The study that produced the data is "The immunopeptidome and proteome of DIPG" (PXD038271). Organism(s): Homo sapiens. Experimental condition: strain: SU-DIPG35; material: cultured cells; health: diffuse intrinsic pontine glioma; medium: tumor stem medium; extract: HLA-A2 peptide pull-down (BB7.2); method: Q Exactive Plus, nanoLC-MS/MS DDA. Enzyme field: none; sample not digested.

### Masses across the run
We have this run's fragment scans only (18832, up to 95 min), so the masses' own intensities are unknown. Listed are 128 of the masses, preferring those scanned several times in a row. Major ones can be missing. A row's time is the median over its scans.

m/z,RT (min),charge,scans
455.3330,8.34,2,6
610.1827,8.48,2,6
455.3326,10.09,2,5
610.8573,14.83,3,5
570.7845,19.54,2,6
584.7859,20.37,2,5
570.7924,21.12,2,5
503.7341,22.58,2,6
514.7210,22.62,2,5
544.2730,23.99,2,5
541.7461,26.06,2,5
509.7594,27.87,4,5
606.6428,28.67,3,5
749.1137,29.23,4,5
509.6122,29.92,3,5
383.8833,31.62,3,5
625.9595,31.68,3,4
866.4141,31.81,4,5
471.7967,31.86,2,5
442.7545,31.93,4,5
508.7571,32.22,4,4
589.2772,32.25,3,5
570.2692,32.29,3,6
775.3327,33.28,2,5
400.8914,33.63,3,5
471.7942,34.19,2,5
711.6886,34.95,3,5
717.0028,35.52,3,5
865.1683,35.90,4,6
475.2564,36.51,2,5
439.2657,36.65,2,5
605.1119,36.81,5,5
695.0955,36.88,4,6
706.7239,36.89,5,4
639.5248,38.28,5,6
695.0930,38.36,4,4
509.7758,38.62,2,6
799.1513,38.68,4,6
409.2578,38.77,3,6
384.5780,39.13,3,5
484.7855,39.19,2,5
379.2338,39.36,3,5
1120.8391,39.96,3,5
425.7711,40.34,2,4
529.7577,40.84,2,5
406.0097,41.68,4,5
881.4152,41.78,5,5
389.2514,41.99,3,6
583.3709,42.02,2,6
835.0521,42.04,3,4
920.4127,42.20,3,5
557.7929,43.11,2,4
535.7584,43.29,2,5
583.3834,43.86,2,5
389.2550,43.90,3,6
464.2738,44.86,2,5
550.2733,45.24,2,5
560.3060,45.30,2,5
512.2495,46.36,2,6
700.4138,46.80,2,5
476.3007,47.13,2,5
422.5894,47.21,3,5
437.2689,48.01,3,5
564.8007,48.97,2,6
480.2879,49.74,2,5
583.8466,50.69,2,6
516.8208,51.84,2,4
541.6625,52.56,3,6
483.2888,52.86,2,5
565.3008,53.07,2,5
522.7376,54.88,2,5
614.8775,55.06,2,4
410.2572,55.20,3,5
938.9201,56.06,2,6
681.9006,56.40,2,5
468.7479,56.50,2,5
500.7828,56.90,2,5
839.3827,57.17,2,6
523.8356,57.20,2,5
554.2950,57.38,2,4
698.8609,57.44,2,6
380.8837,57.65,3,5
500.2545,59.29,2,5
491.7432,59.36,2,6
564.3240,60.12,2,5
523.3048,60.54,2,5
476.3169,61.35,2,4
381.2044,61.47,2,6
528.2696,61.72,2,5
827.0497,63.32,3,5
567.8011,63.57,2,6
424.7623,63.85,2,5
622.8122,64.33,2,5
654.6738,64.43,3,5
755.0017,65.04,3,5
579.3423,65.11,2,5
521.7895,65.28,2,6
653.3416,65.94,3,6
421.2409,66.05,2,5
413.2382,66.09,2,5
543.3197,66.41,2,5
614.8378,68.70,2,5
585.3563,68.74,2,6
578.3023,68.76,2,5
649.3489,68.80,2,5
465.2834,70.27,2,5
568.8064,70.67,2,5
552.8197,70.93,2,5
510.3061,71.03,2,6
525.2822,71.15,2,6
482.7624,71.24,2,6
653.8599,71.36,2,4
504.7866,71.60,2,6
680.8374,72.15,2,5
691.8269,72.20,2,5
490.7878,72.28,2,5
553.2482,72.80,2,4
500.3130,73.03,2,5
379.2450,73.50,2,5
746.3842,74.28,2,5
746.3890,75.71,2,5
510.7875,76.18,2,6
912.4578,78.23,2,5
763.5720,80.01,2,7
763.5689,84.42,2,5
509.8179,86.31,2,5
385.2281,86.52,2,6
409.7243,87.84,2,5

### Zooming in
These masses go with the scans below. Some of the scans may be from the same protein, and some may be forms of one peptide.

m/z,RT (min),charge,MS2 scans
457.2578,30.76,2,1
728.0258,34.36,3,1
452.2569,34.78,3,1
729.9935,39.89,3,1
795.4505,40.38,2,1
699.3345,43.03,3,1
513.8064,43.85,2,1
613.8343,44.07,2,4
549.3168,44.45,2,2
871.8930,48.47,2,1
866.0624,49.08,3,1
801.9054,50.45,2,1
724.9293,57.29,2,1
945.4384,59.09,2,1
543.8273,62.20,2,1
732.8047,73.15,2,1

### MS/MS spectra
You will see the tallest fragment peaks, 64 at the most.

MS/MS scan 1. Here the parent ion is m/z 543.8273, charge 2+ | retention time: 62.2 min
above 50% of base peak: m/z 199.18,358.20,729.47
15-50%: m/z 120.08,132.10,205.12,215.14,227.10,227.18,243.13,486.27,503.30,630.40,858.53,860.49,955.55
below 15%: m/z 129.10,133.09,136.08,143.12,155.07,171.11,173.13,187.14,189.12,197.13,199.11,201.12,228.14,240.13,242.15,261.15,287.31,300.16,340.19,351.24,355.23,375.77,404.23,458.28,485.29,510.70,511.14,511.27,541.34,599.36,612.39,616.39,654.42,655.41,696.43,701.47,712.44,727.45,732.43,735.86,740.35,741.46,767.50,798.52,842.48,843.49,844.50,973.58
Ion assignments:
| m/z | ion |
|---|---|
| 132.10 | y1 +I |
| 261.15 | y2 +E |
| 358.20 | y3 +P |
| 732.43 | y6 +KFV |
| 860.49 | y7 +Q |
| 973.58 | y8 +L |
| 227.18 | b2 +LL |
| 355.23 | b3 +Q |
| 630.40 | b5 +KF |
| 729.47 | b6 +V |
| 955.55 | b8 +PE |
| 243.13 | y2-H2O |
| 340.19 | y3-H2O |
| 842.48 | y7-H2O |
| 612.39 | b5-H2O |
| 712.44 | b6-NH3 |
| 199.18 | a2 |
| 701.47 | a6 |
| 197.13 | VP internal |
| 199.11 | PE-CO internal |
| 227.10 | PE internal |
| 242.15 | LQ internal |
| 503.30 | QKFV internal |
| 120.08 | immonium F |
Peptide call: LLQKFVPEI
Assignment confidence: almost certain, 99%
Competing matches: none
Source protein: Glutamine and serine-rich protein 1 (QSER1, Q2KHR3)

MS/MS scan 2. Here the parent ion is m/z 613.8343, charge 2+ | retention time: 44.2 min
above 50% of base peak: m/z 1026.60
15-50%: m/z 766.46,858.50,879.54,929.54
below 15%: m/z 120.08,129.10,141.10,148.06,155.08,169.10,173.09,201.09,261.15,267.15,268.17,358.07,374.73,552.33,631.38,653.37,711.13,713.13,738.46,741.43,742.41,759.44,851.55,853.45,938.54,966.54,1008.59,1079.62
Ion assignments:
| m/z | ion |
|---|---|
| 148.06 | y1 +E |
| 261.15 | y2 +L |
| 631.38 | y5 +RTL |
| 759.44 | y6 +Q |
| 858.50 | y7 +V |
| 929.54 | y8 +A |
| 1026.60 | y9 +P |
| 201.09 | b2 +AE |
| 853.45 | b8 |
| 966.54 | b9 +L |
| 1079.62 | b10 +L |
| 741.43 | y6-H2O |
| 742.41 | y6-NH3 |
| 1008.59 | y9-H2O |
| 173.09 | a2 |
| 938.54 | a9 |
| 141.10 | PA-CO internal |
| 169.10 | PA internal |
| 268.17 | PAV internal |
| 552.33 | PAVQR internal |
| 653.37 | PAVQRT internal |
Peptide call: AEPAVQRTLLE
Assignment confidence: almost certain, 99%
Competing matches: none
Source protein: CD99 antigen (CD99, P14209)

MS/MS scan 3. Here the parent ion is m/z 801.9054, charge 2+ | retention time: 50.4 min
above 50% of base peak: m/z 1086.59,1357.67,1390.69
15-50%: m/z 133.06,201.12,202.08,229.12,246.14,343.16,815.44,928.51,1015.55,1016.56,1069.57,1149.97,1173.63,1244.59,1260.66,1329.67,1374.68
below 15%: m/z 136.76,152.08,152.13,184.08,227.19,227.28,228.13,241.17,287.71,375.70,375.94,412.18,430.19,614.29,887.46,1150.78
Ion assignments:
| m/z | ion |
|---|---|
| 246.14 | y2 +LN |
| 815.44 | y7 |
| 928.51 | y8 +L |
| 1015.55 | y9 +S |
| 1086.59 | y10 +A |
| 1173.63 | y11 +S |
| 1260.66 | y12 +S |
| 1374.68 | y13 +N |
| 229.12 | b2 +DI |
| 343.16 | b3 +N |
| 430.19 | b4 +S |
| 1244.59 | b12 |
| 1357.67 | b13 +L |
| 228.13 | y2-H2O |
| 1069.57 | y10-NH3 |
| 412.18 | b4-H2O |
| 614.29 | b12-NH3++ |
| 201.12 | a2 |
| 202.08 | NS internal |
Peptide call: DINSSASLNREGLLN
Assignment confidence: almost certain, 99%
Competing matches: none
Source protein: Adhesion G protein-coupled receptor L3 (ADGRL3, Q9HAR2)

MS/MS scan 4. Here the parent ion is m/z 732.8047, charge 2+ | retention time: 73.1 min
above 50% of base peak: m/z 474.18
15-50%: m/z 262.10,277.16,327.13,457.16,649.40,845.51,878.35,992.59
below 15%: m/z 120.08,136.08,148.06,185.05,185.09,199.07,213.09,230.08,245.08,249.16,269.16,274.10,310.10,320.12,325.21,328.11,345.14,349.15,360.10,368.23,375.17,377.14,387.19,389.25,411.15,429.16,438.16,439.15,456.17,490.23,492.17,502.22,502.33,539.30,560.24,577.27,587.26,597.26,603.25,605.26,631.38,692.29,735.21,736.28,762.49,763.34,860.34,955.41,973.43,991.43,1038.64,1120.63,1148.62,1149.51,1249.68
Ion assignments:
| m/z | ion |
|---|---|
| 148.06 | y1 +E |
| 262.10 | y2 +N |
| 474.18 | y4 +PD |
| 587.26 | y5 +L |
| 973.43 | y9 |
| 230.08 | b3 +DGG |
| 377.14 | b4 +F |
| 492.17 | b5 +D |
| 605.26 | b6 +L |
| 692.29 | b7 +S |
| 878.35 | b9 +DA |
| 991.43 | b10 +L |
| 245.08 | y2-NH3 |
| 360.10 | y3-NH3 |
| 456.17 | y4-H2O |
| 457.16 | y4-NH3 |
| 860.34 | b9-H2O |
| 349.15 | a4 |
| 185.09 | PD-CO internal |
| 213.09 | PD internal |
| 274.10 | SDA internal |
| 320.12 | GFD internal |
| 327.13 | PDN internal |
| 387.19 | LSDA internal |
| 120.08 | immonium F |
Peptide call: DGGFDLSDALPDNE
Assignment confidence: almost certain, 99%
Competing matches: none
Source protein: CD99 antigen (CD99, P14209)

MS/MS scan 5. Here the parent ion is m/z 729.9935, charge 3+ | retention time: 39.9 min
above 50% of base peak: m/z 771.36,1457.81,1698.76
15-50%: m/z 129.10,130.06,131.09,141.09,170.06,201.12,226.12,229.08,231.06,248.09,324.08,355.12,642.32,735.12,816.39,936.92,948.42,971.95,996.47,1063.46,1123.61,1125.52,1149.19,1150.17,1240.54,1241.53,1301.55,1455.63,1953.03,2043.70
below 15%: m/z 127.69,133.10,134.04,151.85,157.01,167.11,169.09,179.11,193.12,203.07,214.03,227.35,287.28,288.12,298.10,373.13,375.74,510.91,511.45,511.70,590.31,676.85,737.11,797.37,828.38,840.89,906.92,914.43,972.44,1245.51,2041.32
Ion assignments:
| m/z | ion |
|---|---|
| 134.04 | y1 +D |
| 248.09 | y2 +N |
| 948.42 | y8 |
| 1063.46 | y9 +D |
| 936.92 | y16++ |
| 229.08 | b2 +[Acetyl]-AD |
| 373.13 | b4 +SG |
| 642.32 | b6 +LR |
| 771.36 | b7 +E |
| 996.47 | b9 +PQ |
| 1125.52 | b10 +E |
| 1240.54 | b11 +D |
| 1455.63 | b13 +SQ |
| 1698.76 | b15 +KD |
| 231.06 | y2-NH3 |
| 971.95 | y17-NH3++ |
| 298.10 | b3-H2O |
| 355.12 | b4-H2O |
| 840.89 | b15-H2O++ |
| 288.12 | a3 |
| 203.07 | DS internal |
| 226.12 | PQ internal |
Peptide call: [Acetyl]-ADSGLREPQEDSQKDLEND
Assignment confidence: almost certain, 99%
Competing matches: none
Source protein: Torsin-1A-interacting protein 2 (TOR1AIP2, Q8NFQ8)

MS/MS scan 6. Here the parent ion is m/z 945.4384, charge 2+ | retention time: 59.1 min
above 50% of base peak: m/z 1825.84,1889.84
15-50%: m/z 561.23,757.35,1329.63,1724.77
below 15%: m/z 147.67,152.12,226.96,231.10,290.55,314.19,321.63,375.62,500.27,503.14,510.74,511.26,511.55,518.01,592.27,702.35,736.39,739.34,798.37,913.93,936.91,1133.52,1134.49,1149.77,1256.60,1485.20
Ion assignments:
| m/z | ion |
|---|---|
| 561.23 | y4 |
| 757.35 | y6 +PV |
| 1256.60 | y10 |
| 1133.52 | b9 |
| 1329.63 | b11 +PV |
| 798.37 | b13++ +HE |
| 1724.77 | b14 +E |
| 739.34 | y6-H2O |
| 503.14 | b4-H2O |
| 936.91 | precursor-NH3++ |
| 1889.84 | precursor |
| 500.27 | ELKE internal |
| 592.27 | PVHEE internal |
Peptide call: [Acetyl]-M[Oxidation]DSELKEEIPVHEEF
Assignment confidence: highly likely, 90%
Competing matches: none
Source protein: Lipid droplet-associated hydrolase (LDAH, Q9H6V9)

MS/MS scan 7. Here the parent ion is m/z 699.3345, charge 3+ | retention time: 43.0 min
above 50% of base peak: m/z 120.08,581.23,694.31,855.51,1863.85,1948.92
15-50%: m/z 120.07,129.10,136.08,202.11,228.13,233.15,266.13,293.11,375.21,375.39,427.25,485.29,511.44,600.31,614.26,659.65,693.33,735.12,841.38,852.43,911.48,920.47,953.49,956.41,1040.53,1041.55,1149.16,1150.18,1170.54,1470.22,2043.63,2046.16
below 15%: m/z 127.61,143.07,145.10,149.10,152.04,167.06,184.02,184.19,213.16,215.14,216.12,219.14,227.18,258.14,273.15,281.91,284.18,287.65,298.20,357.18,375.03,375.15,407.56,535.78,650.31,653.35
Ion assignments:
| m/z | ion |
|---|---|
| 120.07 | y1 +T |
| 233.15 | y2 +I |
| 653.35 | y5 +KYE |
| 266.13 | b2 +HQ |
| 581.23 | b5 +EGE |
| 694.31 | b6 +I |
| 841.38 | b7 +F |
| 956.41 | b8 +D |
| 1863.85 | b15 |
| 215.14 | y2-H2O |
| 693.33 | precursor-H2O+++ |
| 120.08 | immonium F |
| 136.08 | immonium Y |
Peptide call: HQEGEIFDTEKEKYEIT
Assignment confidence: almost certain, 99%
Competing matches: none
Source protein: Large ribosomal subunit protein eL6 (RPL6, Q02878)

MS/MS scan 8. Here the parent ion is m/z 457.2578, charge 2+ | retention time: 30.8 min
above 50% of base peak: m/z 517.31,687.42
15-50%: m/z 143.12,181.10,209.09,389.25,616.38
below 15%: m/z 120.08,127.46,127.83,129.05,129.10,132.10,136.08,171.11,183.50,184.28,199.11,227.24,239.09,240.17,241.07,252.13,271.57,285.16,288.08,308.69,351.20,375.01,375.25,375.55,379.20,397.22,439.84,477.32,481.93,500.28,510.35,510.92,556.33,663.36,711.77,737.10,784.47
Ion assignments:
| m/z | ion |
|---|---|
| 132.10 | y1 +L |
| 389.25 | y3 +RT |
| 517.31 | y4 +Q |
| 616.38 | y5 +V |
| 308.69 | y5++ |
| 687.42 | y6 +A |
| 784.47 | y7 +P |
| 500.28 | y4-NH3 |
| 209.09 | b2-H2O |
| 379.20 | b4-H2O |
| 199.11 | a2 |
| 143.12 | AV-CO internal |
| 171.11 | AV internal |
| 285.16 | QR internal |
Peptide call: EPAVQRTL
Assignment confidence: almost certain, 98%
Competing matches: none
Source protein: CD99 antigen (CD99, P14209)

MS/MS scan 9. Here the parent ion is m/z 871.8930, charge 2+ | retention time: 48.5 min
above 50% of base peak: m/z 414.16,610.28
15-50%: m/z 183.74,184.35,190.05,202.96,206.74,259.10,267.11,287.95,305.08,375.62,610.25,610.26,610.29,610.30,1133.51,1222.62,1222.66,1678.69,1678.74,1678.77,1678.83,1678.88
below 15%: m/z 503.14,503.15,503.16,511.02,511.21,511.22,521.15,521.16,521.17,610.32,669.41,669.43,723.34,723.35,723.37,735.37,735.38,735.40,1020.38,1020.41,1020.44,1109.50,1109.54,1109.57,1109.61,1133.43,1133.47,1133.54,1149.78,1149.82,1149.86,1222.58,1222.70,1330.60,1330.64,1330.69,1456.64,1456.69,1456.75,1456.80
Ion assignments:
| m/z | ion |
|---|---|
| 414.16 | y3 +HEE |
| 610.29 | y5 +PV |
| 723.37 | y6 +I |
| 1109.54 | y9 +KEE |
| 1222.62 | y10 +L |
| 190.05 | b1 +[Acetyl]-M[Oxidation] |
| 305.08 | b2 +D |
| 521.16 | b4 +SE |
| 1020.41 | b8 |
| 1133.51 | b9 +I |
| 259.10 | y2-H2O |
| 503.15 | b4-H2O |
Peptide call: [Acetyl]-M[Oxidation]DSELKEEIPVHEE
Assignment confidence: almost certain, 99%
Competing matches: none
Source protein: Lipid droplet-associated hydrolase (LDAH, Q9H6V9)

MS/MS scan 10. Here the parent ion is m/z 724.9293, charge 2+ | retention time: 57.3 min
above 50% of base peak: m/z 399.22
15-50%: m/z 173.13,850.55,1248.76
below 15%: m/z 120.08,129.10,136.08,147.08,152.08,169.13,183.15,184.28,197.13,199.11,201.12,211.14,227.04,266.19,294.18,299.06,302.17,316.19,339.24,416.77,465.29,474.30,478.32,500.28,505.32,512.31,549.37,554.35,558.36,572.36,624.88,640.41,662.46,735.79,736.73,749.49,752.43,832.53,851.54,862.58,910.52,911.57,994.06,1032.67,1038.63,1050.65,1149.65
Ion assignments:
| m/z | ion |
|---|---|
| 302.17 | y3 +PVS |
| 399.22 | y4 +P |
| 500.28 | y5 +T |
| 910.52 | y9 |
| 1038.63 | y10 +K |
| 1248.76 | y12 +PI |
| 624.88 | y12++ |
| 201.12 | b2 +TV |
| 749.49 | b7 |
| 862.58 | b8 +I |
| 1050.65 | b10 +ST |
| 173.13 | a2 |
| 169.13 | VP-CO internal |
| 183.15 | PI-CO internal |
| 197.13 | VP internal |
| 199.11 | TP internal |
| 211.14 | PI internal |
| 294.18 | PPV internal |
| 339.24 | PIK internal |
| 662.46 | PIKPLI internal |
Peptide call: TVPIKPLISTPPVS
Assignment confidence: almost certain, 99%
Competing matches: none
Source protein: WW domain-containing adapter protein with coiled-coil (WAC, Q9BTA9)

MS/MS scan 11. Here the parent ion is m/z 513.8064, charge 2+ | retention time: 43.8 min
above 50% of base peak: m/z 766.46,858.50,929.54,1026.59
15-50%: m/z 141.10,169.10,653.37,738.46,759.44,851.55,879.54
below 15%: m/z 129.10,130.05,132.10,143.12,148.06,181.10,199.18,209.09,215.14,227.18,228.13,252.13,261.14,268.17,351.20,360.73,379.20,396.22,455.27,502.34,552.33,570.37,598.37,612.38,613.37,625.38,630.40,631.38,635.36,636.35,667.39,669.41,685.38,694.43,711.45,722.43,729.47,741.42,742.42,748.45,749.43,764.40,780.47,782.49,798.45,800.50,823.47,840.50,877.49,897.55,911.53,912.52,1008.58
Relative to scan 2, the neutral mass is about 200.06 Da lighter. Shared peaks include scan 2's y1, y2, y5, y6, y7 and y8.
Ion assignments:
| m/z | ion |
|---|---|
| 148.06 | y1 +E |
| 261.14 | y2 +L |
| 631.38 | y5 +RTL |
| 759.44 | y6 +Q |
| 858.50 | y7 +V |
| 929.54 | y8 +A |
| 169.10 | b2 +PA |
| 268.17 | b3 +V |
| 396.22 | b4 +Q |
| 552.33 | b5 +R |
| 653.37 | b6 +T |
| 766.46 | b7 +L |
| 879.54 | b8 +L |
| 130.05 | y1-H2O |
| 613.37 | y5-H2O |
| 741.42 | y6-H2O |
| 742.42 | y6-NH3 |
| 840.50 | y7-H2O |
| 911.53 | y8-H2O |
| 912.52 | y8-NH3 |
| 379.20 | b4-NH3 |
| 635.36 | b6-H2O |
| 636.35 | b6-NH3 |
| 748.45 | b7-H2O |
| 749.43 | b7-NH3 |
| 141.10 | a2 |
| 625.38 | a6 |
| 738.46 | a7 |
| 851.55 | a8 |
| 1026.59 | precursor |
| 199.18 | LL-CO internal |
| 215.14 | TL internal |
| 227.18 | LL internal |
| 228.13 | VQ internal |
| 455.27 | AVQR internal |
Peptide call: PAVQRTLLE
Assignment confidence: almost certain, 99%
Competing matches: none
Source protein: CD99 antigen (CD99, P14209)

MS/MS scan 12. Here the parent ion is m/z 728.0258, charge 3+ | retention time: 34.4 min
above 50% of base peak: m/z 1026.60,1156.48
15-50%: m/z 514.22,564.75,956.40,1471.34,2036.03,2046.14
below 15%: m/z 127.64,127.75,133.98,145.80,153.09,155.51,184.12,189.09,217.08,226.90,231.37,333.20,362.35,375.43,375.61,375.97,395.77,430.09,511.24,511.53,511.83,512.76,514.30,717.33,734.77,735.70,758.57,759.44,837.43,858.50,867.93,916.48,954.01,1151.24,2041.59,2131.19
Compared with scan 2, the neutral mass is about 955.40 Da heavier. Shared peaks include that scan's y6, y7 and y9. Moved by the same mass: scan 2's b2 to 1156.48 (b10 here).
Ion assignments:
| m/z | ion |
|---|---|
| 759.44 | y6 |
| 858.50 | y7 +V |
| 1026.60 | y9 +PA |
| 956.40 | b8 |
| 514.22 | b9++ +A |
| 1156.48 | b10 +E |
Peptide call: M[Oxidation]ESHRNANAEPAVQRTLLE
Assignment confidence: highly likely, 90%
Competing matches: none
Source protein: CD99 antigen (CD99, P14209)

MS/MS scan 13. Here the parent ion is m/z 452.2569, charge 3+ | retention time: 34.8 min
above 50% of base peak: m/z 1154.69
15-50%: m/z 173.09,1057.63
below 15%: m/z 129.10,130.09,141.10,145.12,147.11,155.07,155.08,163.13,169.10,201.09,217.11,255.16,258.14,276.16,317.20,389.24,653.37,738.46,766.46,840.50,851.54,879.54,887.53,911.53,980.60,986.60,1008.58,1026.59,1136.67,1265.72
Relative to scan 2, the neutral mass is about 128.09 Da heavier. Recurring here: scan 2's b2. Shifted by that mass: that scan's y1 to 276.16 (y2 here), y2 to 389.24 (y3 here), y6 to 887.53 (y7 here), y7 to 986.60 (y8 here), y8 to 1057.63 (y9 here).
Ion assignments:
| m/z | ion |
|---|---|
| 147.11 | y1 +K |
| 276.16 | y2 +E |
| 389.24 | y3 +L |
| 887.53 | y7 |
| 986.60 | y8 +V |
| 1057.63 | y9 +A |
| 1154.69 | y10 +P |
| 201.09 | b2 +AE |
| 129.10 | y1-H2O |
| 130.09 | y1-NH3 |
| 258.14 | y2-H2O |
| 1265.72 | y11-H2O |
| 173.09 | a2 |
| 141.10 | PA-CO internal |
| 169.10 | PA internal |
| 653.37 | PAVQRT internal |
Peptide call: AEPAVQRTLLEK
Assignment confidence: almost certain, 99%
Competing matches: none
Source protein: CD99 antigen (CD99, P14209)

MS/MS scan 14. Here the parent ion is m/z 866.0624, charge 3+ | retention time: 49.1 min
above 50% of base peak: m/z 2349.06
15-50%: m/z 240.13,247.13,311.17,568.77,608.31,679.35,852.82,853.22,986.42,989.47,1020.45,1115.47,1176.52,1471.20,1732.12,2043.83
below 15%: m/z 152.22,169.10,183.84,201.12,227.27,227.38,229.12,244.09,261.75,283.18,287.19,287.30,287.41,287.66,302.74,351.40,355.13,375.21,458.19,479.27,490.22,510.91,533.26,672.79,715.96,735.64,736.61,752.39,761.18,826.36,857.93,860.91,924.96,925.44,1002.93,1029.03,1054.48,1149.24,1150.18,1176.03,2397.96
Ion assignments:
| m/z | ion |
|---|---|
| 247.13 | y2 +LD |
| 490.22 | y4 +QD |
| 169.10 | b2 +PA |
| 240.13 | b3 +A |
| 311.17 | b4 +A |
| 479.27 | b6 +PA |
| 608.31 | b7 +E |
| 679.35 | b8 +A |
| 924.96 | b18++ |
| 989.47 | b19++ +E |
| 229.12 | y2-H2O |
| 672.79 | y11-NH3++ |
| 986.42 | y17-NH3++ |
| 283.18 | a4 |
| 458.19 | AEEQ internal |
Peptide call: PAAAPAEAEEQAVEARQEEEQDLD
Assignment confidence: highly likely, 90%
Competing matches: none
Source protein: Matrix-remodeling-associated protein 7 (MXRA7, P84157)

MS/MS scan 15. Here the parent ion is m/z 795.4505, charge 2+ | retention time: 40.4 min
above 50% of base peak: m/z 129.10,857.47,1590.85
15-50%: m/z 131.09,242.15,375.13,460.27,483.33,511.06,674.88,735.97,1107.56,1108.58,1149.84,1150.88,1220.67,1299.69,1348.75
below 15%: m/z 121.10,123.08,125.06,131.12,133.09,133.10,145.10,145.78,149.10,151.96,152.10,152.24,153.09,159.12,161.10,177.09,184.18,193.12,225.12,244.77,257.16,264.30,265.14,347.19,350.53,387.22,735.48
Ion assignments:
| m/z | ion |
|---|---|
| 347.19 | y3 +KAE |
| 460.27 | y4 +L |
| 857.47 | y8 |
| 1107.56 | y10 +SY |
| 1220.67 | y11 +L |
| 1348.75 | y12 +K |
| 674.88 | y12++ |
| 242.15 | b2 +LQ |
| 483.33 | b4 +KL |
| 225.12 | b2-NH3 |
Peptide call: LQKLSYPAQTLKAE
Assignment confidence: highly likely, 90%
Competing matches: none
Source protein: Major facilitator superfamily domain-containing protein 10 (MFSD10, Q14728)

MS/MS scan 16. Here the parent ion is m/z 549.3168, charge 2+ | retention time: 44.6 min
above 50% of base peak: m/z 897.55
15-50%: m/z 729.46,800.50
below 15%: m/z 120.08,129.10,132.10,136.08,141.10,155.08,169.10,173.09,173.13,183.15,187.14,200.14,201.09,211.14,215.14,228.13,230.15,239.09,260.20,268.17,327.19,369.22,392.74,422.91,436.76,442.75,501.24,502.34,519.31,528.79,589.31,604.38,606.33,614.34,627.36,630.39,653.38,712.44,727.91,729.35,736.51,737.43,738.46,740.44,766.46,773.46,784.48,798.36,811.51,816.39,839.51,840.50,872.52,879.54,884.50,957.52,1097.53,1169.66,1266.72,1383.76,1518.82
Relative to scan 2, this peptide measures about 129.04 Da lighter. Recurring here: that scan's b2. Shifted by that mass: that scan's y5 to 502.34 (y4 here), y6 to 630.39 (y5 here), y7 to 729.46 (y6 here), y8 to 800.50 (y7 here), y9 to 897.55 (y8 here).
Ion assignments:
| m/z | ion |
|---|---|
| 132.10 | y1 +L |
| 502.34 | y4 +RTL |
| 630.39 | y5 +Q |
| 729.46 | y6 +V |
| 800.50 | y7 +A |
| 897.55 | y8 +P |
| 201.09 | b2 +AE |
| 879.54 | y8-H2O |
| 173.09 | a2 |
| 141.10 | PA-CO internal |
| 169.10 | PA internal |
| 187.14 | TL-CO internal |
| 200.14 | VQ-CO internal |
| 215.14 | TL internal |
| 228.13 | VQ internal |
| 268.17 | PAV internal |
Peptide call: AEPAVQRTLL
Assignment confidence: almost certain, 99%
Competing matches: none
Source protein: CD99 antigen (CD99, P14209)
Probable second peptide in the scan: RETNLDSLPLVDTHSKRTL/4 at m/z 549.55, with b4 501.24, y5 604.38, b6 729.35, b7 816.39, y8 957.52, y10 1169.66, y11 1266.72

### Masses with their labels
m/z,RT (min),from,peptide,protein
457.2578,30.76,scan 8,EPAVQRTL,CD99
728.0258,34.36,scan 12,M[Oxidation]ESHRNANAEPAVQRTLLE,CD99
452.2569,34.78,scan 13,AEPAVQRTLLEK,CD99
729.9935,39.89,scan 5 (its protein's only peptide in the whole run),[Acetyl]-ADSGLREPQEDSQKDLEND,TOR1AIP2 (rests on one peptide)
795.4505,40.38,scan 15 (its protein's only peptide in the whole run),LQKLSYPAQTLKAE,MFSD10 (rests on one peptide)
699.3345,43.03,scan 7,HQEGEIFDTEKEKYEIT,RPL6
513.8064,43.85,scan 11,PAVQRTLLE,CD99
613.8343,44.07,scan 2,AEPAVQRTLLE,CD99
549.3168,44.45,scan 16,AEPAVQRTLL,CD99
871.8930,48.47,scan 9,[Acetyl]-M[Oxidation]DSELKEEIPVHEE,LDAH
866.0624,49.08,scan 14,PAAAPAEAEEQAVEARQEEEQDLD,MXRA7
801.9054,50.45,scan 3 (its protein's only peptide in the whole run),DINSSASLNREGLLN,ADGRL3 (rests on one peptide)
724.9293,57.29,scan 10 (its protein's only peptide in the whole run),TVPIKPLISTPPVS,WAC (rests on one peptide)
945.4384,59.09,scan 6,[Acetyl]-M[Oxidation]DSELKEEIPVHEEF,LDAH
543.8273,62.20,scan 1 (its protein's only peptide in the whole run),LLQKFVPEI,QSER1 (rests on one peptide)
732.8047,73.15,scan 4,DGGFDLSDALPDNE,CD99

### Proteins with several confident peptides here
- Scans 2, 4, 8, 11, 12, 13 and 16: 7 peptides of CD99 antigen (CD99, P14209). These scans cover residues 23-36 and 166-185 of its 185 residues.
- Scans 6 and 9: 2 peptides of Lipid droplet-associated hydrolase (LDAH, Q9H6V9). These scans cover residues 1-15 of its 325 residues.